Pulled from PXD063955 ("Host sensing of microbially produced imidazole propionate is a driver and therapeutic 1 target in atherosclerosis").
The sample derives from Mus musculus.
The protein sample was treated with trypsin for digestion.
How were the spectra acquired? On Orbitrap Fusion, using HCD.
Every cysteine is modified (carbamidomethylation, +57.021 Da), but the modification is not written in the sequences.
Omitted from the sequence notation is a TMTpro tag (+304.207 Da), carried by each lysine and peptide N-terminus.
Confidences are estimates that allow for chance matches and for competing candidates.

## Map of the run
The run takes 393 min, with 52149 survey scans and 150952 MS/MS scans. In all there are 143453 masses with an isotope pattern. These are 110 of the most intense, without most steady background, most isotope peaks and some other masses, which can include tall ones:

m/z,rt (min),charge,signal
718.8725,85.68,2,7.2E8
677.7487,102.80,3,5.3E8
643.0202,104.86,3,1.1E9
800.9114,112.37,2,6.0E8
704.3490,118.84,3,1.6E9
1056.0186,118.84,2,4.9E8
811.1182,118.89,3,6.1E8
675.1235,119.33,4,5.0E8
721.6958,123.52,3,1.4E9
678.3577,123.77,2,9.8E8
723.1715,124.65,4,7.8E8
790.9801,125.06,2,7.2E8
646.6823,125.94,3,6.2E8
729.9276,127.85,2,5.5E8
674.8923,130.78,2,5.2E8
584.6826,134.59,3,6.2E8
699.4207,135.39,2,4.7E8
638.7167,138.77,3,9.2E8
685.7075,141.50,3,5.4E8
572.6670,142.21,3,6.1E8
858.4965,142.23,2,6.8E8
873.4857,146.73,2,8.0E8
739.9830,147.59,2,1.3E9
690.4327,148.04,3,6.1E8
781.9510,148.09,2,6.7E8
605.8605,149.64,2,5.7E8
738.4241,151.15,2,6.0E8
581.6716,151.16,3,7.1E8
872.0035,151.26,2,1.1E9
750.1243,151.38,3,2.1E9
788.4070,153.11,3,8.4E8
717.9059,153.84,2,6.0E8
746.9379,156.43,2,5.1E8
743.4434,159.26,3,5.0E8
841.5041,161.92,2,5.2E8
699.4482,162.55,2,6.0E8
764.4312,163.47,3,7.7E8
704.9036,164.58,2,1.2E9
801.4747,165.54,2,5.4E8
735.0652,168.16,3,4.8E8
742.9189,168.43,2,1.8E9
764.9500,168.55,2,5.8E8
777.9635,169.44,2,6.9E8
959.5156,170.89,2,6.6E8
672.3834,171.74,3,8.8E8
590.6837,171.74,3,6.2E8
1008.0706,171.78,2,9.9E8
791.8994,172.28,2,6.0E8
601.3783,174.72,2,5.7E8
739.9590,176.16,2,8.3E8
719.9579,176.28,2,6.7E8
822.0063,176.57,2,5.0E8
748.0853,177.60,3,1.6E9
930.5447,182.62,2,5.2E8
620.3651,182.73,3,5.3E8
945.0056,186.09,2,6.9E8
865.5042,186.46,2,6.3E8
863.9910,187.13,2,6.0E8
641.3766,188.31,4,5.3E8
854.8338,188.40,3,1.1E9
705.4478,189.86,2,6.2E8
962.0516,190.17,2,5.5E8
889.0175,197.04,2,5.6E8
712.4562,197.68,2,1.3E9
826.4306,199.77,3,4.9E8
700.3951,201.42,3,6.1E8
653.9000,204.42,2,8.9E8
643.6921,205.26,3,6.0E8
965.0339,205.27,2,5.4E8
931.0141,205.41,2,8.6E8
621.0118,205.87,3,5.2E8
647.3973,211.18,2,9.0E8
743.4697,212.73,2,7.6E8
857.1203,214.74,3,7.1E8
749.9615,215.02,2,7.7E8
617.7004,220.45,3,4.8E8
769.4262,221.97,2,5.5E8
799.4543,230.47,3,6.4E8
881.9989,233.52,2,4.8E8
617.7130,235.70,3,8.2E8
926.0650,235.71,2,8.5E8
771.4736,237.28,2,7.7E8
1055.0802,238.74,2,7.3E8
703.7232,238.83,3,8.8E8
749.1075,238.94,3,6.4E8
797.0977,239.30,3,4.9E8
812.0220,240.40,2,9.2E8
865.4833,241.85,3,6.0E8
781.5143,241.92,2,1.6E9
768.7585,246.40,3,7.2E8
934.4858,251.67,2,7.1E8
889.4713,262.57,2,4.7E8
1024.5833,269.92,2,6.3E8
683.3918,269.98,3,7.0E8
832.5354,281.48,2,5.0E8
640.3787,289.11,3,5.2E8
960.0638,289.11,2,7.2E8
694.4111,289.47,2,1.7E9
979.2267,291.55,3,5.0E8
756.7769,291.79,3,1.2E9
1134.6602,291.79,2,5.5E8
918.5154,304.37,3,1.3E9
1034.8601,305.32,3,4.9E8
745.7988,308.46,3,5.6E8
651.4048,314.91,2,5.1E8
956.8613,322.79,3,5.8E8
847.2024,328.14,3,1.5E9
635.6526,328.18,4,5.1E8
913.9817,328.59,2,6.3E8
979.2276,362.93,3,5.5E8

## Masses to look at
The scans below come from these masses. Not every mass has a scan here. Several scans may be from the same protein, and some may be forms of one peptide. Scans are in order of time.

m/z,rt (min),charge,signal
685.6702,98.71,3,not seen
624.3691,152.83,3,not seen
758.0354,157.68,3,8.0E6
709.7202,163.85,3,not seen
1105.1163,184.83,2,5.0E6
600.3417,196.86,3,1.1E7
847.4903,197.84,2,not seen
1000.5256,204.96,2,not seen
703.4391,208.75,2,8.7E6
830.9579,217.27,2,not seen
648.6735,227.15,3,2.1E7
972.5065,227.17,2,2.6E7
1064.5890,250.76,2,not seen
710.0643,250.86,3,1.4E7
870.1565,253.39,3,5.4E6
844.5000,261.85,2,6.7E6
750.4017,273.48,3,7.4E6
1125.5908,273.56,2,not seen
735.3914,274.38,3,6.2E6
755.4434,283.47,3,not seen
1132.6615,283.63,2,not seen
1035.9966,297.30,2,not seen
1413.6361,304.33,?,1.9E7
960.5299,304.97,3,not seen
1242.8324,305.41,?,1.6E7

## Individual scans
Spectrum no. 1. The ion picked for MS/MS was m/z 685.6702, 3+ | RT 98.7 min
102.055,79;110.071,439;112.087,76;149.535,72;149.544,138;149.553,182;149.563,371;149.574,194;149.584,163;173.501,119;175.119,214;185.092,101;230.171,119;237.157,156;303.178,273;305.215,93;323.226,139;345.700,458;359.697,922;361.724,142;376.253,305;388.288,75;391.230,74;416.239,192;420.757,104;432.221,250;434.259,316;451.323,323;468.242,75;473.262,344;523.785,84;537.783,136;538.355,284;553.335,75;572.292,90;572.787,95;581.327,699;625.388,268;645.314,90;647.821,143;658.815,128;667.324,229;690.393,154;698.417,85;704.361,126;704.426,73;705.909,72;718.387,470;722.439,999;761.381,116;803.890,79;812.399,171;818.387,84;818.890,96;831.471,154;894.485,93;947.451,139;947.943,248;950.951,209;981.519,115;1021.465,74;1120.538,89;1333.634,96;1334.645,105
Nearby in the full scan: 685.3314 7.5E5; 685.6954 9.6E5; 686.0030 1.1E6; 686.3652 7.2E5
Peptide call: DRTEEVMELTDEQR - 90%
Identified fragments:
102.055,79 "E immonium";110.071,439 "none";112.087,76 "R-NH3 immonium";149.535,72 "none";149.544,138 "none";149.553,182 "none";149.563,371 "none";149.574,194 "none";149.584,163 "none";173.501,119 "none";175.119,214 "y1";185.092,101 "none";230.171,119 "none";237.157,156 "none";303.178,273 "y2";305.215,93 "whole tag";323.226,139 "none";345.700,458 "none";359.697,922 "none";361.724,142 "none";376.253,305 "none";388.288,75 "none";391.230,74 "none";416.239,192 "none";420.757,104 "none";432.221,250 "y3";434.259,316 "none";451.323,323 "none";468.242,75 "b5²⁺";473.262,344 "none";523.785,84 "none";537.783,136 "none";538.355,284 "none";553.335,75 "none";572.292,90 "none";572.787,95 "none";581.327,699 "none";625.388,268 "none";645.314,90 "none";647.821,143 "b8²⁺";658.815,128 "none";667.324,229 "none";690.393,154 "none";698.417,85 "none";704.361,126 "b9²⁺";704.426,73 "none";705.909,72 "none";718.387,470 "none";722.439,999 "none";761.381,116 "y6";803.890,79 "b11-NH3²⁺";812.399,171 "b11²⁺";818.387,84 "y13²⁺";818.890,96 "y13²⁺ M+1";831.471,154 "none";894.485,93 "none";947.451,139 "none";947.943,248 "none";950.951,209 "none";981.519,115 "none";1021.465,74 "y8";1120.538,89 "y9";1333.634,96 "none";1334.645,105 "none"
Probable co-eluting peptide: EFHLNESGDPSSK/3 at m/z 685.69, with y1 451.323, y2 538.355, b2 581.327, y3 625.388, b3 718.387, y4 722.439, b4 831.471, y6 894.485, y7 981.519, b9 1333.634

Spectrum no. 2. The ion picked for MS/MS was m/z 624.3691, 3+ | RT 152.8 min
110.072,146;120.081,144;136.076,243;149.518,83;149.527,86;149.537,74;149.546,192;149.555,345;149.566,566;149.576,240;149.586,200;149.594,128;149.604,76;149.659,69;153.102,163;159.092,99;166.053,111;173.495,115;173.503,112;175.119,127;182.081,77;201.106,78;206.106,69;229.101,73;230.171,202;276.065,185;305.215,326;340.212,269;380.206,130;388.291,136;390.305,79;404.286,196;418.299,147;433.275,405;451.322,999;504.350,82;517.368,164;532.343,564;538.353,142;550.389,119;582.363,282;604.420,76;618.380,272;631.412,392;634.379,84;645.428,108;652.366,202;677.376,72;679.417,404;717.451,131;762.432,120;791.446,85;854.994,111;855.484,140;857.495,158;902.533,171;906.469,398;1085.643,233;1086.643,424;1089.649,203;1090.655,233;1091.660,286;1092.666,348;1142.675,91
Peptide call: none found

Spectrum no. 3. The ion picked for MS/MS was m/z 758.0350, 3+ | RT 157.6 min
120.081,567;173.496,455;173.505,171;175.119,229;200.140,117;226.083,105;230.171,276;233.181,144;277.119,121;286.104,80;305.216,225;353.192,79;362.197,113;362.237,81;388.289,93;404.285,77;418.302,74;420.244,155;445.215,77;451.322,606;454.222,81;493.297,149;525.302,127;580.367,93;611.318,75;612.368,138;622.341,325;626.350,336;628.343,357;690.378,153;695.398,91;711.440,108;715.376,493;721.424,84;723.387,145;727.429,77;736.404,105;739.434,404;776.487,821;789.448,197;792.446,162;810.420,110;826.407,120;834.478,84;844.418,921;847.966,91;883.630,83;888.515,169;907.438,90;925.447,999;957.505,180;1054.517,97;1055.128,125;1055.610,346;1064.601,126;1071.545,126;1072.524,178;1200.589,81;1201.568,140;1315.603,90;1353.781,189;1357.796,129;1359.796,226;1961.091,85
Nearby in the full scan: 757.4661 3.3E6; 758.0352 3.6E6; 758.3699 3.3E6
Peptide call: STETSDFENIESPLNER - 99%
Identified fragments:
120.081,567 "F immonium";173.496,455 "none";173.505,171 "none";175.119,229 "y1";200.140,117 "none";226.083,105 "none";230.171,276 "none";233.181,144 "none";277.119,121 "int. FE";286.104,80 "none";305.216,225 "whole tag";353.192,79 "none";362.197,113 "none";362.237,81 "none";388.289,93 "none";404.285,77 "none";418.302,74 "none";420.244,155 "none";445.215,77 "none";451.322,606 "none";454.222,81 "none";493.297,149 "b2";525.302,127 "none";580.367,93 "none";611.318,75 "y5-NH3";612.368,138 "none";622.341,325 "b3";626.350,336 "none";628.343,357 "y5";690.378,153 "none";695.398,91 "none";711.440,108 "none";715.376,493 "y6";721.424,84 "none";723.387,145 "b4";727.429,77 "none";736.404,105 "none";739.434,404 "none";776.487,821 "none";789.448,197 "none";792.446,162 "none";810.420,110 "b5";826.407,120 "y7-H2O";834.478,84 "none";844.418,921 "y7";847.966,91 "none";883.630,83 "none";888.515,169 "none";907.438,90 "b6-H2O";925.447,999 "b6";957.505,180 "y8";1054.517,97 "none";1055.128,125 "none";1055.610,346 "none";1064.601,126 "none";1071.545,126 "y9";1072.524,178 "b7";1200.589,81 "y10";1201.568,140 "b8";1315.603,90 "b9";1353.781,189 "none";1357.796,129 "none";1359.796,226 "none";1961.091,85 "none"

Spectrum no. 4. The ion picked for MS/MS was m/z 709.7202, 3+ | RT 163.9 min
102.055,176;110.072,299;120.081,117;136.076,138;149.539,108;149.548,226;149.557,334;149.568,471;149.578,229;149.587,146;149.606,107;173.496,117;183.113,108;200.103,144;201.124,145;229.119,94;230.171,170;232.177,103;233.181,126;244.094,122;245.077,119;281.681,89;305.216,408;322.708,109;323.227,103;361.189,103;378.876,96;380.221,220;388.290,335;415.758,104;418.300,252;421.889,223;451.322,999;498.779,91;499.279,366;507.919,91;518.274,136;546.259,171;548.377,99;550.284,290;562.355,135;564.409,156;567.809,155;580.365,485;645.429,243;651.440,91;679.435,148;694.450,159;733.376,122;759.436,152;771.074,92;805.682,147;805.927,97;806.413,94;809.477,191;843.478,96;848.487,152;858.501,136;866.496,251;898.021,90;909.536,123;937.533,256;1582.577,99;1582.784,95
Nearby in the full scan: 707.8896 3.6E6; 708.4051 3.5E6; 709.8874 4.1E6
Peptide call: IYLDGAPNKDVAQD - 70%; alternatively none of these - 30%
Identified fragments:
102.055,176 "none";110.072,299 "none";120.081,117 "none";136.076,138 "Y immonium";149.539,108 "none";149.548,226 "none";149.557,334 "none";149.568,471 "none";149.578,229 "none";149.587,146 "none";149.606,107 "none";173.496,117 "none";183.113,108 "none";200.103,144 "none";201.124,145 "none";229.119,94 "none";230.171,170 "none";232.177,103 "none";233.181,126 "none";244.094,122 "y2-H2O";245.077,119 "y2-NH3";281.681,89 "none";305.216,408 "whole tag";322.708,109 "none";323.227,103 "none";361.189,103 "none";378.876,96 "none";380.221,220 "none";388.290,335 "none";415.758,104 "none";418.300,252 "b1";421.889,223 "none";451.322,999 "none";498.779,91 "none";499.279,366 "none";507.919,91 "none";518.274,136 "none";546.259,171 "none";548.377,99 "none";550.284,290 "none";562.355,135 "none";564.409,156 "none";567.809,155 "none";580.365,485 "none";645.429,243 "none";651.440,91 "none";679.435,148 "none";694.450,159 "b3";733.376,122 "none";759.436,152 "none";771.074,92 "none";805.682,147 "none";805.927,97 "none";806.413,94 "none";809.477,191 "b4";843.478,96 "none";848.487,152 "b10²⁺";858.501,136 "none";866.496,251 "b5";898.021,90 "b11²⁺";909.536,123 "a6";937.533,256 "b6";1582.577,99 "none";1582.784,95 "none"

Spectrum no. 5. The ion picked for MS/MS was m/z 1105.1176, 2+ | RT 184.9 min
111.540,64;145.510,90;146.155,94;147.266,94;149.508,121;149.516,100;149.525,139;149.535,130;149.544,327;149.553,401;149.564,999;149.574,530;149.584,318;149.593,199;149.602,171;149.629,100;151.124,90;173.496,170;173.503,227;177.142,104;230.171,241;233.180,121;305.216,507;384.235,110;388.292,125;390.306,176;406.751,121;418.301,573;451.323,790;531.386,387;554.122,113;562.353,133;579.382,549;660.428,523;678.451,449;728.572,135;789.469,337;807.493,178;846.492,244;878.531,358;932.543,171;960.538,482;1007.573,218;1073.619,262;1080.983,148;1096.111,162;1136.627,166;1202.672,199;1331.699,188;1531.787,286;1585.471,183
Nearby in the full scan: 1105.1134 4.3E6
Peptide call: LLEEGNIEEAEVQK - 99%
Identified fragments:
111.540,64 "none";145.510,90 "none";146.155,94 "none";147.266,94 "none";149.508,121 "none";149.516,100 "none";149.525,139 "none";149.535,130 "none";149.544,327 "none";149.553,401 "none";149.564,999 "none";149.574,530 "none";149.584,318 "none";149.593,199 "none";149.602,171 "none";149.629,100 "none";151.124,90 "none";173.496,170 "none";173.503,227 "none";177.142,104 "none";230.171,241 "none";233.180,121 "none";305.216,507 "whole tag";384.235,110 "none";388.292,125 "none";390.306,176 "a1";406.751,121 "none";418.301,573 "b1";451.323,790 "y1";531.386,387 "b2";554.122,113 "none";562.353,133 "y2-NH3";579.382,549 "y2";660.428,523 "b3";678.451,449 "y3";728.572,135 "none";789.469,337 "b4";807.493,178 "y4";846.492,244 "b5";878.531,358 "y5";932.543,171 "a6";960.538,482 "b6";1007.573,218 "y6";1073.619,262 "b7";1080.983,148 "none";1096.111,162 "precursor-H2O²⁺";1136.627,166 "y7";1202.672,199 "b8";1331.699,188 "b9";1531.787,286 "b11";1585.471,183 "none"

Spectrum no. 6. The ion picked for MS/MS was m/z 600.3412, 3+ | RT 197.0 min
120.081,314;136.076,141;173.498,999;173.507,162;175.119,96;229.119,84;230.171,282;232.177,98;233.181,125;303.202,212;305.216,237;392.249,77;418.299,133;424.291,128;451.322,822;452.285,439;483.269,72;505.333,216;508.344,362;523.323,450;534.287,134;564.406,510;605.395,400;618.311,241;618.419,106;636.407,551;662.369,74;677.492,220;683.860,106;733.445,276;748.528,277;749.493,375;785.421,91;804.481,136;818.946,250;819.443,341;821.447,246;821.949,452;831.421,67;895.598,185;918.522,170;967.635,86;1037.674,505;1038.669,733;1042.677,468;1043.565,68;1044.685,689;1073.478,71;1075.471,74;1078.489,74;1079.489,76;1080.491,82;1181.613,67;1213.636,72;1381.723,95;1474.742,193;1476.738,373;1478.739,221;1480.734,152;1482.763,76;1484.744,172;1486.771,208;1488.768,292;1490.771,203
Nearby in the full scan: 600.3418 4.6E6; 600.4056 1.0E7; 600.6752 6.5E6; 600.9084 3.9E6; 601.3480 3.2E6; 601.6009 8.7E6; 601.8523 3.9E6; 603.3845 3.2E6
Peptide call: SLLDANFEPGK - 90%
Identified fragments:
120.081,314 "F immonium";136.076,141 "none";173.498,999 "none";173.507,162 "none";175.119,96 "none";229.119,84 "none";230.171,282 "none";232.177,98 "none";233.181,125 "none";303.202,212 "y3²⁺";305.216,237 "whole tag";392.249,77 "b1";418.299,133 "none";424.291,128 "none";451.322,822 "y1";452.285,439 "none";483.269,72 "none";505.333,216 "b2";508.344,362 "y2";523.323,450 "none";534.287,134 "none";564.406,510 "none";605.395,400 "y3";618.311,241 "none";618.419,106 "b3";636.407,551 "none";662.369,74 "none";677.492,220 "none";683.860,106 "none";733.445,276 "b4";748.528,277 "none";749.493,375 "none";785.421,91 "none";804.481,136 "b5";818.946,250 "none";819.443,341 "none";821.447,246 "none";821.949,452 "none";831.421,67 "none";895.598,185 "none";918.522,170 "b6";967.635,86 "none";1037.674,505 "none";1038.669,733 "none";1042.677,468 "none";1043.565,68 "none";1044.685,689 "none";1073.478,71 "none";1075.471,74 "none";1078.489,74 "none";1079.489,76 "none";1080.491,82 "none";1181.613,67 "y8";1213.636,72 "none";1381.723,95 "none";1474.742,193 "none";1476.738,373 "none";1478.739,221 "none";1480.734,152 "none";1482.763,76 "none";1484.744,172 "none";1486.771,208 "none";1488.768,292 "none";1490.771,203 "none"

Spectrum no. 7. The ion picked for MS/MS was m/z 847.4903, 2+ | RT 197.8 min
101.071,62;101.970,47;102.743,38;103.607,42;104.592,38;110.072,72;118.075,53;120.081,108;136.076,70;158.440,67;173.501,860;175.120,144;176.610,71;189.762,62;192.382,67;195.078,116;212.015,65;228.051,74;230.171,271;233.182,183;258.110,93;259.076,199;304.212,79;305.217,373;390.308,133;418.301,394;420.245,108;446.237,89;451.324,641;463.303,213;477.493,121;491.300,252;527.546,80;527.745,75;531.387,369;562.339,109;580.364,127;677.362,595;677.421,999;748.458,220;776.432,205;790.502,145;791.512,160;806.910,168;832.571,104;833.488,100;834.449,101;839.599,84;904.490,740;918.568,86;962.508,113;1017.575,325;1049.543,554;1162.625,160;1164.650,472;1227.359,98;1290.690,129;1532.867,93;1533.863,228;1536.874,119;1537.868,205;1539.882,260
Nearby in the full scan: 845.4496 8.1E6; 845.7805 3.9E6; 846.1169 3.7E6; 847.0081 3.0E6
Peptide call: WADVQLPEK - 99%
Identified fragments:
101.071,62 "Q immonium";101.970,47 "none";102.743,38 "none";103.607,42 "none";104.592,38 "none";110.072,72 "none";118.075,53 "none";120.081,108 "none";136.076,70 "none";158.440,67 "none";173.501,860 "none";175.120,144 "none";176.610,71 "none";189.762,62 "none";192.382,67 "none";195.078,116 "none";212.015,65 "none";228.051,74 "none";230.171,271 "none";233.182,183 "none";258.110,93 "none";259.076,199 "none";304.212,79 "none";305.217,373 "whole tag";390.308,133 "none";418.301,394 "none";420.245,108 "none";446.237,89 "none";451.324,641 "y1";463.303,213 "a1";477.493,121 "none";491.300,252 "b1";527.546,80 "none";527.745,75 "none";531.387,369 "none";562.339,109 "b2";580.364,127 "y2";677.362,595 "b3";677.421,999 "y3";748.458,220 "none";776.432,205 "b4";790.502,145 "y4";791.512,160 "none";806.910,168 "none";832.571,104 "none";833.488,100 "none";834.449,101 "none";839.599,84 "none";904.490,740 "b5";918.568,86 "y5";962.508,113 "none";1017.575,325 "b6";1049.543,554 "none";1162.625,160 "none";1164.650,472 "none";1227.359,98 "none";1290.690,129 "none";1532.867,93 "none";1533.863,228 "none";1536.874,119 "none";1537.868,205 "none";1539.882,260 "none"

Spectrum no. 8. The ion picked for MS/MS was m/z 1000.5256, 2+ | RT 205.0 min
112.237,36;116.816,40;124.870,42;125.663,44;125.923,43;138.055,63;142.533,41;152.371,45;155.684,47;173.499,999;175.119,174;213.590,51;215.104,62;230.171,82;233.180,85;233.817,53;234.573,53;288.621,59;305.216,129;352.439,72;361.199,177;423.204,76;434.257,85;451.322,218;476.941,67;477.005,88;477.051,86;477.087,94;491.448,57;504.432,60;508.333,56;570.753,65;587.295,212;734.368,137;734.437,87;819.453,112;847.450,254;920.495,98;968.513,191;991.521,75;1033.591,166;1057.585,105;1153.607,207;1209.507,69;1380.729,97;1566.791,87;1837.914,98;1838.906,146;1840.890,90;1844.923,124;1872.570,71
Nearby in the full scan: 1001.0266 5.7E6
Peptide call: EGEGGLPLQVEPEWR - 99%
Identified fragments:
112.237,36 "none";116.816,40 "none";124.870,42 "none";125.663,44 "none";125.923,43 "none";138.055,63 "none";142.533,41 "none";152.371,45 "none";155.684,47 "none";173.499,999 "none";175.119,174 "y1";213.590,51 "none";215.104,62 "none";230.171,82 "none";233.180,85 "none";233.817,53 "none";234.573,53 "none";288.621,59 "none";305.216,129 "whole tag";352.439,72 "none";361.199,177 "y2";423.204,76 "none";434.257,85 "b1";451.322,218 "none";476.941,67 "none";477.005,88 "none";477.051,86 "none";477.087,94 "none";491.448,57 "none";504.432,60 "none";508.333,56 "none";570.753,65 "none";587.295,212 "y4";734.368,137 "b5";734.437,87 "none";819.453,112 "a6";847.450,254 "b6";920.495,98 "none";968.513,191 "none";991.521,75 "precursor-H2O²⁺";1033.591,166 "none";1057.585,105 "b8";1153.607,207 "y9";1209.507,69 "none";1380.729,97 "y12";1566.791,87 "y14";1837.914,98 "none";1838.906,146 "none";1840.890,90 "none";1844.923,124 "none";1872.570,71 "none"

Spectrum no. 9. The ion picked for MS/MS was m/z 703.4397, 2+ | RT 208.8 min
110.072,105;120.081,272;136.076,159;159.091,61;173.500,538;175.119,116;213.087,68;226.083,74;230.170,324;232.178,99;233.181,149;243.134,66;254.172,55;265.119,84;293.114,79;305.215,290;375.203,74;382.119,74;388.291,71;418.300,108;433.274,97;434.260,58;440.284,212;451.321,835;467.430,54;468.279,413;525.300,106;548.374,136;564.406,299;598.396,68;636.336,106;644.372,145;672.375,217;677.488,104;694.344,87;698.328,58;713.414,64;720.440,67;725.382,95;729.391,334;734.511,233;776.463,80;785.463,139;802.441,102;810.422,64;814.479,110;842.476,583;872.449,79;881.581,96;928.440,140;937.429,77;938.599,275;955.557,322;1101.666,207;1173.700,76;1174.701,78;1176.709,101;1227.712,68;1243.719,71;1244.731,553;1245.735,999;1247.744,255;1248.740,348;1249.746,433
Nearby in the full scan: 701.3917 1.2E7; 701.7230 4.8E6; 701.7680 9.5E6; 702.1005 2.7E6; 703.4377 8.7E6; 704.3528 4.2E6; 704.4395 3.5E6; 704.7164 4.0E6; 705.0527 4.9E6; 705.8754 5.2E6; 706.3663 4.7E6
Peptide call: YFGLGLK - 80%; alternatively YGFLGLK - 10%
The order of two neighbouring residues is in doubt.
Identified fragments (top candidate):
110.072,105 "none";120.081,272 "F immonium";136.076,159 "Y immonium";159.091,61 "none";173.500,538 "none";175.119,116 "none";213.087,68 "none";226.083,74 "none";230.170,324 "none";232.178,99 "none";233.181,149 "none";243.134,66 "none";254.172,55 "none";265.119,84 "none";293.114,79 "none";305.215,290 "whole tag";375.203,74 "int. FGLG";382.119,74 "none";388.291,71 "none";418.300,108 "none";433.274,97 "none";434.260,58 "none";440.284,212 "a1";451.321,835 "y1";467.430,54 "none";468.279,413 "b1";525.300,106 "none";548.374,136 "none";564.406,299 "y2";598.396,68 "none";636.336,106 "none";644.372,145 "a3";672.375,217 "b3";677.488,104 "none";694.344,87 "none";698.328,58 "none";713.414,64 "none";720.440,67 "none";725.382,95 "none";729.391,334 "none";734.511,233 "y4";776.463,80 "none";785.463,139 "none";802.441,102 "none";810.422,64 "none";814.479,110 "a5";842.476,583 "b5";872.449,79 "none";881.581,96 "none";928.440,140 "none";937.429,77 "none";938.599,275 "y6";955.557,322 "b6";1101.666,207 "none";1173.700,76 "none";1174.701,78 "none";1176.709,101 "none";1227.712,68 "none";1243.719,71 "none";1244.731,553 "none";1245.735,999 "none";1247.744,255 "none";1248.740,348 "none";1249.746,433 "none"

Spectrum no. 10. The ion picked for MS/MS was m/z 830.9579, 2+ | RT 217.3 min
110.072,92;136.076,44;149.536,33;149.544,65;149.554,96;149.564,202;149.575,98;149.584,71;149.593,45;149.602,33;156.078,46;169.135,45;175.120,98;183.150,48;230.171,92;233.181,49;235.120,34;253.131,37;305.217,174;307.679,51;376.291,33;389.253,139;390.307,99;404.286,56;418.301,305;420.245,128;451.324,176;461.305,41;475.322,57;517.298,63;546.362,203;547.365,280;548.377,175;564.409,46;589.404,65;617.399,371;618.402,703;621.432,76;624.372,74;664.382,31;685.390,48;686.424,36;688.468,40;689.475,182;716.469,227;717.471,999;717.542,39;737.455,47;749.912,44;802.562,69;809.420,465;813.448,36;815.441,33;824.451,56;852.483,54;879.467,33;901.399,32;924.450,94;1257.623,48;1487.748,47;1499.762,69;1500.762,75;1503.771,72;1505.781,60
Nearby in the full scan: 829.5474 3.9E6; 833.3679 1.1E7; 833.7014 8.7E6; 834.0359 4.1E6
Peptide call: VGYIN(deam)GTFDLTR - 75%; alternatively none of these - 25%
Identified fragments:
110.072,92 "none";136.076,44 "Y immonium";149.536,33 "none";149.544,65 "none";149.554,96 "none";149.564,202 "none";149.575,98 "none";149.584,71 "none";149.593,45 "none";149.602,33 "none";156.078,46 "none";169.135,45 "none";175.120,98 "y1";183.150,48 "none";230.171,92 "none";233.181,49 "none";235.120,34 "none";253.131,37 "none";305.217,174 "whole tag";307.679,51 "none";376.291,33 "a1";389.253,139 "y3";390.307,99 "none";404.286,56 "b1";418.301,305 "none";420.245,128 "none";451.324,176 "none";461.305,41 "b2";475.322,57 "none";517.298,63 "none";546.362,203 "none";547.365,280 "none";548.377,175 "none";564.409,46 "none";589.404,65 "none";617.399,371 "none";618.402,703 "none";621.432,76 "none";624.372,74 "b3";664.382,31 "none";685.390,48 "none";686.424,36 "none";688.468,40 "none";689.475,182 "none";716.469,227 "none";717.471,999 "none";717.542,39 "none";737.455,47 "b4";749.912,44 "none";802.562,69 "none";809.420,465 "y7";813.448,36 "none";815.441,33 "none";824.451,56 "none";852.483,54 "b5";879.467,33 "none";901.399,32 "none";924.450,94 "y8";1257.623,48 "y11";1487.748,47 "none";1499.762,69 "none";1500.762,75 "none";1503.771,72 "none";1505.781,60 "none"

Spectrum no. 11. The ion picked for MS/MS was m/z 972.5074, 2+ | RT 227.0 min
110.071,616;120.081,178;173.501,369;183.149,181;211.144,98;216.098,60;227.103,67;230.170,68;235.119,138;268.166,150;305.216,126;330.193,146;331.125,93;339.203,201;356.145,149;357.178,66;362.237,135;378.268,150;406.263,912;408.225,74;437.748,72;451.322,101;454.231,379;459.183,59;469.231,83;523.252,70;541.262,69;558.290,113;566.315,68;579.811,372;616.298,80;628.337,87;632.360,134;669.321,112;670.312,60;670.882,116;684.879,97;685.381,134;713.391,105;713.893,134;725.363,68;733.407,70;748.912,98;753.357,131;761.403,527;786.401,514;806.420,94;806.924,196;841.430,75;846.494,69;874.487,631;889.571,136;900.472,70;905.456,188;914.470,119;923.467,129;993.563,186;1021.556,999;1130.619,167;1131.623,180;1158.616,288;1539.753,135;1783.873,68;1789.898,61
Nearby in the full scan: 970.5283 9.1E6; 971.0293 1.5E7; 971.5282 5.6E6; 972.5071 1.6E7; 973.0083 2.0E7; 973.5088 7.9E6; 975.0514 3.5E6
Peptide call: TPEELFHPLGADSQV - 99%
Identified fragments:
110.071,616 "H immonium";120.081,178 "F immonium";173.501,369 "none";183.149,181 "int. PL-CO";211.144,98 "int. PL";216.098,60 "int. SQ";227.103,67 "int. PE";230.170,68 "none";235.119,138 "int. HP";268.166,150 "int. PLG";305.216,126 "whole tag";330.193,146 "none";331.125,93 "int. DSQ";339.203,201 "int. PLGA";356.145,149 "int. PEE";357.178,66 "int. LGAD";362.237,135 "none";378.268,150 "a1";406.263,912 "b1";408.225,74 "none";437.748,72 "none";451.322,101 "none";454.231,379 "int. PLGAD";459.183,59 "none";469.231,83 "int. PEEL";523.252,70 "none";541.262,69 "int. PLGADS";558.290,113 "none";566.315,68 "none";579.811,372 "b7²⁺";616.298,80 "int. PEELF";628.337,87 "b8²⁺";632.360,134 "b3";669.321,112 "none";670.312,60 "none";670.882,116 "none";684.879,97 "b9²⁺";685.381,134 "b9²⁺ M+1";713.391,105 "b10²⁺";713.893,134 "b10²⁺ M+1";725.363,68 "none";733.407,70 "a4";748.912,98 "b11²⁺";753.357,131 "int. PEELFH";761.403,527 "b4";786.401,514 "y8";806.420,94 "b12²⁺";806.924,196 "none";841.430,75 "none";846.494,69 "a5";874.487,631 "b5";889.571,136 "none";900.472,70 "none";905.456,188 "y9-H2O";914.470,119 "none";923.467,129 "y9";993.563,186 "a6";1021.556,999 "b6";1130.619,167 "a7";1131.623,180 "a7 M+1";1158.616,288 "b7";1539.753,135 "none";1783.873,68 "none";1789.898,61 "none"

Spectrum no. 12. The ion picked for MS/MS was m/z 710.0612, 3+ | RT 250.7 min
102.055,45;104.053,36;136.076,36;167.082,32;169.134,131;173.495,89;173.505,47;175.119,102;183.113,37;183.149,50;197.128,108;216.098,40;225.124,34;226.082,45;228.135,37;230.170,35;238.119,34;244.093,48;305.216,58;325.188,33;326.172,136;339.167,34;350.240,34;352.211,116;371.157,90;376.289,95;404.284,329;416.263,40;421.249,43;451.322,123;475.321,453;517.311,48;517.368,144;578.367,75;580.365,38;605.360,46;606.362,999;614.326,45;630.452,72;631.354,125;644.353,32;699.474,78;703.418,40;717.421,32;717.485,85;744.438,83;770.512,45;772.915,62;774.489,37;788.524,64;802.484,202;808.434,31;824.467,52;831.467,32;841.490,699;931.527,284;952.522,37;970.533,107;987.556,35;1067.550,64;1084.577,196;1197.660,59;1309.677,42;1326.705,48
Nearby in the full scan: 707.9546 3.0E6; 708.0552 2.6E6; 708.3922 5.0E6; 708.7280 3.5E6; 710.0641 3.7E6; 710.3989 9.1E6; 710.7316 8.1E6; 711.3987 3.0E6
Peptide call: VAMPVELNEPLNTLQR - 99%
Identified fragments:
102.055,45 "E immonium";104.053,36 "M immonium";136.076,36 "none";167.082,32 "none";169.134,131 "int. PV-CO";173.495,89 "none";173.505,47 "none";175.119,102 "y1";183.113,37 "none";183.149,50 "none";197.128,108 "int. PV";216.098,40 "int. NT";225.124,34 "none";226.082,45 "int. NE-H2O";228.135,37 "int. LN";230.170,35 "none";238.119,34 "none";244.093,48 "int. NE";305.216,58 "whole tag";325.188,33 "int. PLN";326.172,136 "int. PVE";339.167,34 "none";350.240,34 "none";352.211,116 "none";371.157,90 "none";376.289,95 "a1";404.284,329 "b1";416.263,40 "y3";421.249,43 "y7²⁺";451.322,123 "none";475.321,453 "b2";517.311,48 "y4";517.368,144 "none";578.367,75 "a3";580.365,38 "none";605.360,46 "none";606.362,999 "b3";614.326,45 "y5-NH3";630.452,72 "none";631.354,125 "y5";644.353,32 "none";699.474,78 "none";703.418,40 "b4";717.421,32 "none";717.485,85 "none";744.438,83 "y6";770.512,45 "none";772.915,62 "none";774.489,37 "a5";788.524,64 "none";802.484,202 "b5";808.434,31 "none";824.467,52 "y7-NH3";831.467,32 "none";841.490,699 "y7";931.527,284 "b6";952.522,37 "y8-H2O";970.533,107 "y8";987.556,35 "none";1067.550,64 "y9-NH3";1084.577,196 "y9";1197.660,59 "y10";1309.677,42 "y11-NH3";1326.705,48 "y11"

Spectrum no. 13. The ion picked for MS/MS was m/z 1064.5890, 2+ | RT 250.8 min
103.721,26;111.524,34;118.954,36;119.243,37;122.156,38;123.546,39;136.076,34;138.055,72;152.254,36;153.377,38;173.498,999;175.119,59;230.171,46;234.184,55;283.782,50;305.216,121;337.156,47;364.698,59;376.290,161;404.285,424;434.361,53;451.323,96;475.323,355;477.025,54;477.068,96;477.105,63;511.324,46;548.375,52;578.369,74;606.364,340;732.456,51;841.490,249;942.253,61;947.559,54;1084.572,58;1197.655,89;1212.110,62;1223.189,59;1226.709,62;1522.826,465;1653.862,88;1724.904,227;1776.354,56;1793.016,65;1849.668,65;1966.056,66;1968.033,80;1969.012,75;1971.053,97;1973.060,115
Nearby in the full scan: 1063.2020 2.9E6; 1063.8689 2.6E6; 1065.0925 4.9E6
Same neutral mass as scan 12, at another charge and at about the same time. Recurring here: scan 12's b1, b2, b3, y1, y7, y9 and y10.
Peptide call: VAMPVELNEPLNTLQR - 90%
Identified fragments:
103.721,26 "none";111.524,34 "none";118.954,36 "none";119.243,37 "none";122.156,38 "none";123.546,39 "none";136.076,34 "none";138.055,72 "none";152.254,36 "none";153.377,38 "none";173.498,999 "none";175.119,59 "y1";230.171,46 "none";234.184,55 "none";283.782,50 "none";305.216,121 "whole tag";337.156,47 "none";364.698,59 "none";376.290,161 "a1";404.285,424 "b1";434.361,53 "none";451.323,96 "none";475.323,355 "b2";477.025,54 "none";477.068,96 "none";477.105,63 "none";511.324,46 "none";548.375,52 "none";578.369,74 "a3";606.364,340 "b3";732.456,51 "none";841.490,249 "y7";942.253,61 "none";947.559,54 "none";1084.572,58 "y9";1197.655,89 "y10";1212.110,62 "none";1223.189,59 "none";1226.709,62 "none";1522.826,465 "y13";1653.862,88 "y14";1724.904,227 "y15";1776.354,56 "none";1793.016,65 "none";1849.668,65 "none";1966.056,66 "none";1968.033,80 "none";1969.012,75 "none";1971.053,97 "none";1973.060,115 "none"

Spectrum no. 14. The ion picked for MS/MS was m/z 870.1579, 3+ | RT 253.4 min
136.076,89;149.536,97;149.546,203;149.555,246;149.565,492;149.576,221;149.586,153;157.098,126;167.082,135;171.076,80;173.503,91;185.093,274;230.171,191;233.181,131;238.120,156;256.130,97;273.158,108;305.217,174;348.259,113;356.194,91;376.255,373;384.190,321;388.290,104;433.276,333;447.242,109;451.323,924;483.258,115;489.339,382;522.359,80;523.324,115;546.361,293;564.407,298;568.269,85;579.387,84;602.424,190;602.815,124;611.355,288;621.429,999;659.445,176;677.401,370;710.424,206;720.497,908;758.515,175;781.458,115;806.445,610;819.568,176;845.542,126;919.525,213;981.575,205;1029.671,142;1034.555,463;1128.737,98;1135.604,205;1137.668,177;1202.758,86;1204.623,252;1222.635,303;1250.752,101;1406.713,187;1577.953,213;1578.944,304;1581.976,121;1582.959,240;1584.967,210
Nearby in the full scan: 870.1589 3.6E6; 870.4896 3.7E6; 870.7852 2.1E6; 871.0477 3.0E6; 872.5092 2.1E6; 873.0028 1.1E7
Peptide call: QLMELDTSPSPSAQVVGLK - 99%
Identified fragments:
136.076,89 "none";149.536,97 "none";149.546,203 "none";149.555,246 "none";149.565,492 "none";149.576,221 "none";149.586,153 "none";157.098,126 "int. VG";167.082,135 "int. SP-H2O";171.076,80 "none";173.503,91 "none";185.093,274 "int. SP";230.171,191 "none";233.181,131 "none";238.120,156 "int. PSA-H2O";256.130,97 "int. PSA";273.158,108 "none";305.217,174 "whole tag";348.259,113 "none";356.194,91 "none";376.255,373 "none";384.190,321 "int. PSAQ";388.290,104 "none";433.276,333 "b1";447.242,109 "none";451.323,924 "y1";483.258,115 "int. PSAQV";489.339,382 "none";522.359,80 "none";523.324,115 "none";546.361,293 "b2";564.407,298 "y2";568.269,85 "none";579.387,84 "none";602.424,190 "none";602.815,124 "none";611.355,288 "none";621.429,999 "y3";659.445,176 "none";677.401,370 "b3";710.424,206 "none";720.497,908 "y4";758.515,175 "none";781.458,115 "none";806.445,610 "b4";819.568,176 "y5";845.542,126 "none";919.525,213 "b5";981.575,205 "none";1029.671,142 "none";1034.555,463 "b6";1128.737,98 "none";1135.604,205 "b7";1137.668,177 "none";1202.758,86 "y9";1204.623,252 "b8-H2O";1222.635,303 "b8";1250.752,101 "none";1406.713,187 "b10";1577.953,213 "none";1578.944,304 "none";1581.976,121 "none";1582.959,240 "none";1584.967,210 "none"

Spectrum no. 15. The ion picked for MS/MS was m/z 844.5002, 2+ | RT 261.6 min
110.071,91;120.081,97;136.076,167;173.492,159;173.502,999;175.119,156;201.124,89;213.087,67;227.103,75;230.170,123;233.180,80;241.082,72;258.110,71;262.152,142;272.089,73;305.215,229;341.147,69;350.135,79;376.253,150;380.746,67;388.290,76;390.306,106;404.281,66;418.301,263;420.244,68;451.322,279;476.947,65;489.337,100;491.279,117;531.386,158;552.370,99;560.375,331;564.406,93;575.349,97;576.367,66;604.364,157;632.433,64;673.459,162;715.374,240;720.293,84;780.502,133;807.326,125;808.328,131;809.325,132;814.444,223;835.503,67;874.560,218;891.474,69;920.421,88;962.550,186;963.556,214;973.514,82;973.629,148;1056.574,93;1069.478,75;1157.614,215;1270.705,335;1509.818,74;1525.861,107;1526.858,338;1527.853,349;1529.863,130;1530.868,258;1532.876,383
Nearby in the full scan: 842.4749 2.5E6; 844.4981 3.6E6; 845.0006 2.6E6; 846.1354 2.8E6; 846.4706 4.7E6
Peptide call: LLTLEVPGVAESR - 99%
Identified fragments:
110.071,91 "none";120.081,97 "none";136.076,167 "none";173.492,159 "none";173.502,999 "none";175.119,156 "y1";201.124,89 "none";213.087,67 "none";227.103,75 "none";230.170,123 "none";233.180,80 "none";241.082,72 "none";258.110,71 "none";262.152,142 "y2";272.089,73 "none";305.215,229 "whole tag";341.147,69 "none";350.135,79 "none";376.253,150 "none";380.746,67 "none";388.290,76 "none";390.306,106 "a1";404.281,66 "none";418.301,263 "b1";420.244,68 "none";451.322,279 "none";476.947,65 "none";489.337,100 "none";491.279,117 "none";531.386,158 "b2";552.370,99 "none";560.375,331 "none";564.406,93 "none";575.349,97 "none";576.367,66 "none";604.364,157 "none";632.433,64 "b3";673.459,162 "none";715.374,240 "y7";720.293,84 "none";780.502,133 "none";807.326,125 "none";808.328,131 "none";809.325,132 "none";814.444,223 "y8";835.503,67 "precursor-H2O²⁺";874.560,218 "b5";891.474,69 "none";920.421,88 "none";962.550,186 "none";963.556,214 "none";973.514,82 "none";973.629,148 "b6";1056.574,93 "y10";1069.478,75 "none";1157.614,215 "y11";1270.705,335 "y12";1509.818,74 "none";1525.861,107 "none";1526.858,338 "none";1527.853,349 "none";1529.863,130 "none";1530.868,258 "none";1532.876,383 "none"

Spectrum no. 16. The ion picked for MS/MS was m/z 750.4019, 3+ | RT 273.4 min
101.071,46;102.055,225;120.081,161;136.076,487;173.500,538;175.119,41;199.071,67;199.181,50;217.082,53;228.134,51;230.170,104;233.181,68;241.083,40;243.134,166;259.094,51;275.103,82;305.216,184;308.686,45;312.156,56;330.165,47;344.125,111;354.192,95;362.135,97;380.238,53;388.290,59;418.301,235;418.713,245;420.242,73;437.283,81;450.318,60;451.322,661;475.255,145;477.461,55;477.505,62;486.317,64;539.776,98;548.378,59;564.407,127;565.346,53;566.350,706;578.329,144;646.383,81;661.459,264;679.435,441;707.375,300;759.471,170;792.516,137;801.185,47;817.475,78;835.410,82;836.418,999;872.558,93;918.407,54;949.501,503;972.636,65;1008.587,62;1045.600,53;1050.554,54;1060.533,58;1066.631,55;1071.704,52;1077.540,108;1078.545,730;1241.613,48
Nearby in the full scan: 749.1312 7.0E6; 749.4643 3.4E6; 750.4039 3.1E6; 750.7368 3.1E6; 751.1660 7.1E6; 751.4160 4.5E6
Peptide call: LCEELEYSELLDK - 99%
Identified fragments:
101.071,46 "none";102.055,225 "E immonium";120.081,161 "none";136.076,487 "Y immonium";173.500,538 "none";175.119,41 "none";199.071,67 "int. SE-H2O";199.181,50 "none";217.082,53 "int. SE";228.134,51 "none";230.170,104 "none";233.181,68 "none";241.083,40 "int. EE-H2O";243.134,166 "int. EL";259.094,51 "int. EE";275.103,82 "none";305.216,184 "whole tag";308.686,45 "none";312.156,56 "int. SEL-H2O";330.165,47 "int. SEL";344.125,111 "none";354.192,95 "none";362.135,97 "none";380.238,53 "none";388.290,59 "none";418.301,235 "b1";418.713,245 "none";420.242,73 "none";437.283,81 "none";450.318,60 "none";451.322,661 "y1";475.255,145 "none";477.461,55 "none";477.505,62 "none";486.317,64 "none";539.776,98 "none";548.378,59 "none";564.407,127 "none";565.346,53 "none";566.350,706 "y2";578.329,144 "b2";646.383,81 "none";661.459,264 "none";679.435,441 "y3";707.375,300 "b3";759.471,170 "none";792.516,137 "y4";801.185,47 "none";817.475,78 "none";835.410,82 "none";836.418,999 "b4";872.558,93 "none";918.407,54 "none";949.501,503 "b5";972.636,65 "none";1008.587,62 "y6";1045.600,53 "none";1050.554,54 "a6";1060.533,58 "b6-H2O";1066.631,55 "none";1071.704,52 "none";1077.540,108 "none";1078.545,730 "b6";1241.613,48 "b7"
Probable co-eluting peptide: GVQGIIVVNTEGIPIK/3 at m/z 749.13, with y2 564.407, b4 646.383, y3 661.459, b5 759.471, b6 872.558

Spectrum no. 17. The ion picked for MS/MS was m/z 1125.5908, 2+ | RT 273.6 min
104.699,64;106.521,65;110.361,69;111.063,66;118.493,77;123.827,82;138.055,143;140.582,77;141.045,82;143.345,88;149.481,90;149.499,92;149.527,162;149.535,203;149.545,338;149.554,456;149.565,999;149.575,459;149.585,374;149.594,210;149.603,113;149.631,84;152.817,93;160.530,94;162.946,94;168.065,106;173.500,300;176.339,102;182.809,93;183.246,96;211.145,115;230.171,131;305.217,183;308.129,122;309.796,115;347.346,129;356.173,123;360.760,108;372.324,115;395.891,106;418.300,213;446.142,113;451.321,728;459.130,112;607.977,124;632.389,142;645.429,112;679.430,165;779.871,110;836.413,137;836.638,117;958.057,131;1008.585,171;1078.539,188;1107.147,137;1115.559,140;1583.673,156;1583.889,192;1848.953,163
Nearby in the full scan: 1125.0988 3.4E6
Peptide call: LCEELEYSELLDK isolated at M+1 - 90%
Identified fragments:
104.699,64 "none";106.521,65 "none";110.361,69 "none";111.063,66 "none";118.493,77 "none";123.827,82 "none";138.055,143 "none";140.582,77 "none";141.045,82 "none";143.345,88 "none";149.481,90 "none";149.499,92 "none";149.527,162 "none";149.535,203 "none";149.545,338 "none";149.554,456 "none";149.565,999 "none";149.575,459 "none";149.585,374 "none";149.594,210 "none";149.603,113 "none";149.631,84 "none";152.817,93 "none";160.530,94 "none";162.946,94 "none";168.065,106 "none";173.500,300 "none";176.339,102 "none";182.809,93 "none";183.246,96 "none";211.145,115 "none";230.171,131 "none";305.217,183 "whole tag";308.129,122 "none";309.796,115 "none";347.346,129 "none";356.173,123 "none";360.760,108 "none";372.324,115 "none";395.891,106 "none";418.300,213 "b1";446.142,113 "none";451.321,728 "y1";459.130,112 "none";607.977,124 "none";632.389,142 "none";645.429,112 "none";679.430,165 "y3";779.871,110 "none";836.413,137 "b4";836.638,117 "none";958.057,131 "none";1008.585,171 "y6";1078.539,188 "b6";1107.147,137 "none";1115.559,140 "none";1583.673,156 "none";1583.889,192 "none";1848.953,163 "none"

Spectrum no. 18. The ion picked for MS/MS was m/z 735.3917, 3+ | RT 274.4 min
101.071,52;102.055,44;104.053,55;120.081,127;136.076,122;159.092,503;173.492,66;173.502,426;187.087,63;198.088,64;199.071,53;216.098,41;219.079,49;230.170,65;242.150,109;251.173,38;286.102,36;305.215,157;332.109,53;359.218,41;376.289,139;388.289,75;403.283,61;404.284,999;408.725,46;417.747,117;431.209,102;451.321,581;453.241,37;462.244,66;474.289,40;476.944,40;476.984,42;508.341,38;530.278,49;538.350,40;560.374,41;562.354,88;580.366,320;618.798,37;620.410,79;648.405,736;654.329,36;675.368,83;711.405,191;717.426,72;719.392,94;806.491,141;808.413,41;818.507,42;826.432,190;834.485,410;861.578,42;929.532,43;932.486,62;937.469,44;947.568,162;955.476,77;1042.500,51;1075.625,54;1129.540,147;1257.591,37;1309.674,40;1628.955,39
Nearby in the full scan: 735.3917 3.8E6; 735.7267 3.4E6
Peptide call: VPFWLQSSEDMEK - 99%
Identified fragments:
101.071,52 "Q immonium";102.055,44 "E immonium";104.053,55 "M immonium";120.081,127 "F immonium";136.076,122 "none";159.092,503 "W immonium";173.492,66 "none";173.502,426 "none";187.087,63 "none";198.088,64 "int. QS-H2O";199.071,53 "none";216.098,41 "int. QS";219.079,49 "none";230.170,65 "none";242.150,109 "int. LQ";251.173,38 "none";286.102,36 "none";305.215,157 "whole tag";332.109,53 "int. SED";359.218,41 "none";376.289,139 "a1";388.289,75 "none";403.283,61 "none";404.284,999 "b1";408.725,46 "none";417.747,117 "none";431.209,102 "int. PFW";451.321,581 "y1";453.241,37 "none";462.244,66 "none";474.289,40 "none";476.944,40 "none";476.984,42 "none";508.341,38 "none";530.278,49 "none";538.350,40 "none";560.374,41 "none";562.354,88 "y2-H2O";580.366,320 "y2";618.798,37 "none";620.410,79 "a3";648.405,736 "b3";654.329,36 "none";675.368,83 "none";711.405,191 "y3";717.426,72 "none";719.392,94 "none";806.491,141 "a4";808.413,41 "none";818.507,42 "none";826.432,190 "y4";834.485,410 "b4";861.578,42 "none";929.532,43 "none";932.486,62 "none";937.469,44 "y5-H2O";947.568,162 "b5";955.476,77 "y5";1042.500,51 "y6";1075.625,54 "b6";1129.540,147 "y7";1257.591,37 "y8";1309.674,40 "none";1628.955,39 "none"

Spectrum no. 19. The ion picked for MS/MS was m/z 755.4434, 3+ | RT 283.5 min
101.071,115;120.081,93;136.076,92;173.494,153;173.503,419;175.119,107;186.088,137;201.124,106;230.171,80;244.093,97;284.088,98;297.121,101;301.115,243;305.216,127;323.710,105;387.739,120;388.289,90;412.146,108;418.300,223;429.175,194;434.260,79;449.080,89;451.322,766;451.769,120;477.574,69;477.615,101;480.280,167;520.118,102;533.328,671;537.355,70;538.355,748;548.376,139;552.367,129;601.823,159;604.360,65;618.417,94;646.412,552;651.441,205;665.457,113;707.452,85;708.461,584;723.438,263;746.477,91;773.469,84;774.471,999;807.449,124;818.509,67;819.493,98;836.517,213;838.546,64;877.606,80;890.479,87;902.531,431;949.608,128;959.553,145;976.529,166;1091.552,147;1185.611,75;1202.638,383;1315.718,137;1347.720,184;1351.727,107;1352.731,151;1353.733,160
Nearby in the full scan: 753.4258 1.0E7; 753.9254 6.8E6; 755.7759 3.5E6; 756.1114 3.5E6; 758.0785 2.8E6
Peptide call: LDLQQGQDLLQGLSK - 99%
Identified fragments:
101.071,115 "Q immonium";120.081,93 "none";136.076,92 "none";173.494,153 "none";173.503,419 "none";175.119,107 "none";186.088,137 "int. QG";201.124,106 "int. LS";230.171,80 "none";244.093,97 "int. QD";284.088,98 "none";297.121,101 "none";301.115,243 "int. GQD";305.216,127 "whole tag";323.710,105 "none";387.739,120 "none";388.289,90 "none";412.146,108 "none";418.300,223 "b1";429.175,194 "int. QGQD";434.260,79 "none";449.080,89 "none";451.322,766 "y1";451.769,120 "none";477.574,69 "none";477.615,101 "none";480.280,167 "none";520.118,102 "none";533.328,671 "b2";537.355,70 "none";538.355,748 "y2";548.376,139 "none";552.367,129 "none";601.823,159 "none";604.360,65 "none";618.417,94 "a3";646.412,552 "b3";651.441,205 "y3";665.457,113 "none";707.452,85 "none";708.461,584 "y4";723.438,263 "none";746.477,91 "a4";773.469,84 "none";774.471,999 "b4";807.449,124 "none";818.509,67 "y5-H2O";819.493,98 "y5-NH3";836.517,213 "y5";838.546,64 "none";877.606,80 "none";890.479,87 "none";902.531,431 "b5";949.608,128 "y6";959.553,145 "b6";976.529,166 "none";1091.552,147 "none";1185.611,75 "b8-NH3";1202.638,383 "b8";1315.718,137 "b9";1347.720,184 "none";1351.727,107 "none";1352.731,151 "none";1353.733,160 "none"

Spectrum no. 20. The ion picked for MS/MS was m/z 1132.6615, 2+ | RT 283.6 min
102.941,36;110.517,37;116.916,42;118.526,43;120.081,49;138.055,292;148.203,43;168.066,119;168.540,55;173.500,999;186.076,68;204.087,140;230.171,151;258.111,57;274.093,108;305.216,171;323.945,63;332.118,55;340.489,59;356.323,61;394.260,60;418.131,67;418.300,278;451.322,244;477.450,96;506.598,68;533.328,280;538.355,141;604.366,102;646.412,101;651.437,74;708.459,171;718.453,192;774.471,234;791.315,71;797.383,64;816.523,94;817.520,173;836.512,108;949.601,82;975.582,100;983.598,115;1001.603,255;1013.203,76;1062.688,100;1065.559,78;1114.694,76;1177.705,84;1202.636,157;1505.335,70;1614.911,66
Same neutral mass as scan 19, at another charge and at about the same time. Recurring here: scan 19's b4, b8, y1, y2, y3, y4, y5 and y6.
Peptide call: LDLQQGQDLLQGLSK - 99%
Identified fragments:
102.941,36 "none";110.517,37 "none";116.916,42 "none";118.526,43 "none";120.081,49 "none";138.055,292 "none";148.203,43 "none";168.066,119 "none";168.540,55 "none";173.500,999 "none";186.076,68 "none";204.087,140 "none";230.171,151 "none";258.111,57 "none";274.093,108 "none";305.216,171 "whole tag";323.945,63 "none";332.118,55 "none";340.489,59 "none";356.323,61 "none";394.260,60 "none";418.131,67 "none";418.300,278 "b1";451.322,244 "y1";477.450,96 "none";506.598,68 "none";533.328,280 "b2";538.355,141 "y2";604.366,102 "none";646.412,101 "b3";651.437,74 "y3";708.459,171 "y4";718.453,192 "none";774.471,234 "b4";791.315,71 "none";797.383,64 "none";816.523,94 "none";817.520,173 "none";836.512,108 "y5";949.601,82 "y6";975.582,100 "none";983.598,115 "none";1001.603,255 "none";1013.203,76 "none";1062.688,100 "y7";1065.559,78 "none";1114.694,76 "none";1177.705,84 "y8";1202.636,157 "b8";1505.335,70 "none";1614.911,66 "none"

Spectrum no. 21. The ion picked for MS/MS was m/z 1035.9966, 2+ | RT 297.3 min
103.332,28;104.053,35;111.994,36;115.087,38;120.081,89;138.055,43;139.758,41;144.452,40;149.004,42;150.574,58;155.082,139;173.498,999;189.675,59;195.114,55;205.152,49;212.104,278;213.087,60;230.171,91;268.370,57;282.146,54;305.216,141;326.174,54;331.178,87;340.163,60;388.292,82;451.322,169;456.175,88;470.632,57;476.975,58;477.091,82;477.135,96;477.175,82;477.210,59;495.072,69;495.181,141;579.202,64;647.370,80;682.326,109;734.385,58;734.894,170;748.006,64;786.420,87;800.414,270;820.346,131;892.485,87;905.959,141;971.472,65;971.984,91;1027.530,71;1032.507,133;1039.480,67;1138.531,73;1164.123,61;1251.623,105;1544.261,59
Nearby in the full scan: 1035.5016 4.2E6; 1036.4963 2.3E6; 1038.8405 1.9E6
Peptide call: MMDLEDVIPLDCCR - 90%
Identified fragments:
103.332,28 "none";104.053,35 "M immonium";111.994,36 "none";115.087,38 "none";120.081,89 "none";138.055,43 "none";139.758,41 "none";144.452,40 "none";149.004,42 "none";150.574,58 "none";155.082,139 "none";173.498,999 "none";189.675,59 "none";195.114,55 "none";205.152,49 "none";212.104,278 "none";213.087,60 "none";230.171,91 "none";268.370,57 "none";282.146,54 "none";305.216,141 "whole tag";326.174,54 "none";331.178,87 "none";340.163,60 "none";388.292,82 "none";451.322,169 "none";456.175,88 "none";470.632,57 "none";476.975,58 "none";477.091,82 "none";477.135,96 "none";477.175,82 "none";477.210,59 "none";495.072,69 "none";495.181,141 "y3";579.202,64 "none";647.370,80 "none";682.326,109 "b3";734.385,58 "none";734.894,170 "none";748.006,64 "none";786.420,87 "none";800.414,270 "none";820.346,131 "y6";892.485,87 "none";905.959,141 "none";971.472,65 "none";971.984,91 "none";1027.530,71 "none";1032.507,133 "y8";1039.480,67 "b6";1138.531,73 "b7";1164.123,61 "none";1251.623,105 "b8";1544.261,59 "none"

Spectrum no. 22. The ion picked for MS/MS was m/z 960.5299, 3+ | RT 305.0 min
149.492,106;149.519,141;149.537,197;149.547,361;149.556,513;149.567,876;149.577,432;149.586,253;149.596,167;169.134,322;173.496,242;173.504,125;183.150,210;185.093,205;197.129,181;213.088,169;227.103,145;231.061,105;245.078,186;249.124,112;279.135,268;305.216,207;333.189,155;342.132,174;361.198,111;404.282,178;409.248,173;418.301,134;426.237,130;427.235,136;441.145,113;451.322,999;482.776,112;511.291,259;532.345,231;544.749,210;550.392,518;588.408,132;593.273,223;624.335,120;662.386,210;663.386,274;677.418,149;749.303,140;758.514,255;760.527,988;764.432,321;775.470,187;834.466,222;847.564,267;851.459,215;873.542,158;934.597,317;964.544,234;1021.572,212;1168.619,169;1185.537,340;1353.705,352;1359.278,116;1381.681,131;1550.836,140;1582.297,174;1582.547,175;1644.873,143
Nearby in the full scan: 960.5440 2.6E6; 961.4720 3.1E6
Peptide call: VQMTSLGSTGSPVFTFSSPIVK isolated at M+1 - 90%
Identified fragments:
149.492,106 "none";149.519,141 "none";149.537,197 "none";149.547,361 "none";149.556,513 "none";149.567,876 "none";149.577,432 "none";149.586,253 "none";149.596,167 "none";169.134,322 "none";173.496,242 "none";173.504,125 "none";183.150,210 "none";185.093,205 "none";197.129,181 "none";213.088,169 "none";227.103,145 "none";231.061,105 "none";245.078,186 "none";249.124,112 "none";279.135,268 "none";305.216,207 "whole tag";333.189,155 "none";342.132,174 "none";361.198,111 "none";404.282,178 "b1";409.248,173 "none";418.301,134 "none";426.237,130 "none";427.235,136 "none";441.145,113 "none";451.322,999 "y1";482.776,112 "none";511.291,259 "none";532.345,231 "b2";544.749,210 "none";550.392,518 "y2";588.408,132 "none";593.273,223 "none";624.335,120 "none";662.386,210 "none";663.386,274 "b3";677.418,149 "none";749.303,140 "none";758.514,255 "none";760.527,988 "y4";764.432,321 "b4";775.470,187 "none";834.466,222 "none";847.564,267 "y5";851.459,215 "b5";873.542,158 "none";934.597,317 "y6";964.544,234 "b6";1021.572,212 "b7";1168.619,169 "none";1185.537,340 "none";1353.705,352 "b11";1359.278,116 "none";1381.681,131 "none";1550.836,140 "none";1582.297,174 "none";1582.547,175 "none";1644.873,143 "none"

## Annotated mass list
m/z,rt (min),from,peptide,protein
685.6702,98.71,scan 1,DRTEEVMELTDEQR,Usp47
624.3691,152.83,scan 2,unassigned,-
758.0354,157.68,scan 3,STETSDFENIESPLNER,Usp47
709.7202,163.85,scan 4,IYLDGAPNKDVAQD (uncertain),"Usp47, if the peptide is right"
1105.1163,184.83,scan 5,LLEEGNIEEAEVQK,Osbpl3
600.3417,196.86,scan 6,SLLDANFEPGK,Usp47
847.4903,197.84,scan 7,WADVQLPEK,Mov10
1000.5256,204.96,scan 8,EGEGGLPLQVEPEWR,Mov10
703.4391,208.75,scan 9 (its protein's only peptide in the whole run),YFGLGLK (uncertain),"Gbp7, if the peptide is right (rests on one peptide)"
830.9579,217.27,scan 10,VGYIN(deam)GTFDLTR (uncertain),"Usp47, if the peptide is right"
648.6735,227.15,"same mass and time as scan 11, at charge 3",TPEELFHPLGADSQV,Slc2a1
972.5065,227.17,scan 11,TPEELFHPLGADSQV,Slc2a1
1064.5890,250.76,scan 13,VAMPVELNEPLNTLQR,Osbpl3
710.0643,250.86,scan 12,VAMPVELNEPLNTLQR,Osbpl3
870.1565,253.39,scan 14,QLMELDTSPSPSAQVVGLK,Osbpl3
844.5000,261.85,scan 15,LLTLEVPGVAESR,Mov10
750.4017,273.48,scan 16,LCEELEYSELLDK,Osbpl3
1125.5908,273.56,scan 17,LCEELEYSELLDK isolated at M+1,Osbpl3
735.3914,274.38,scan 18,VPFWLQSSEDMEK,Osbpl3
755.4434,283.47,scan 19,LDLQQGQDLLQGLSK,Mov10
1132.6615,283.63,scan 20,LDLQQGQDLLQGLSK,Mov10
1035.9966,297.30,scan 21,MMDLEDVIPLDCCR,Usp47
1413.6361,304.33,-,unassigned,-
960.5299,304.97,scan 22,VQMTSLGSTGSPVFTFSSPIVK isolated at M+1,Nup153
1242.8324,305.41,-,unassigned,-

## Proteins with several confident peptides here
- Scans 1, 3, 6 and 21: 4 peptides of Ubiquitin carboxyl-terminal hydrolase 47 (Usp47, Q8BY87). These scans cover residues 111-121, 644-657, 900-916 and 1320-1333 of its 1376 residues. Scans 4 and 10 may belong here too.
- Scans 5, 12, 13, 14, 16, 17 and 18: 5 peptides of Oxysterol-binding protein-related protein 3 (Osbpl3, Q9DBS9). These scans cover residues 208-220, 331-349, 511-539 and 784-797 of its 855 residues.
- Scans 7, 8, 15, 19 and 20: 4 peptides of Putative helicase MOV-10 (Mov10, P23249). These scans cover residues 82-90, 377-389, 954-968 and 987-1001 of its 1004 residues.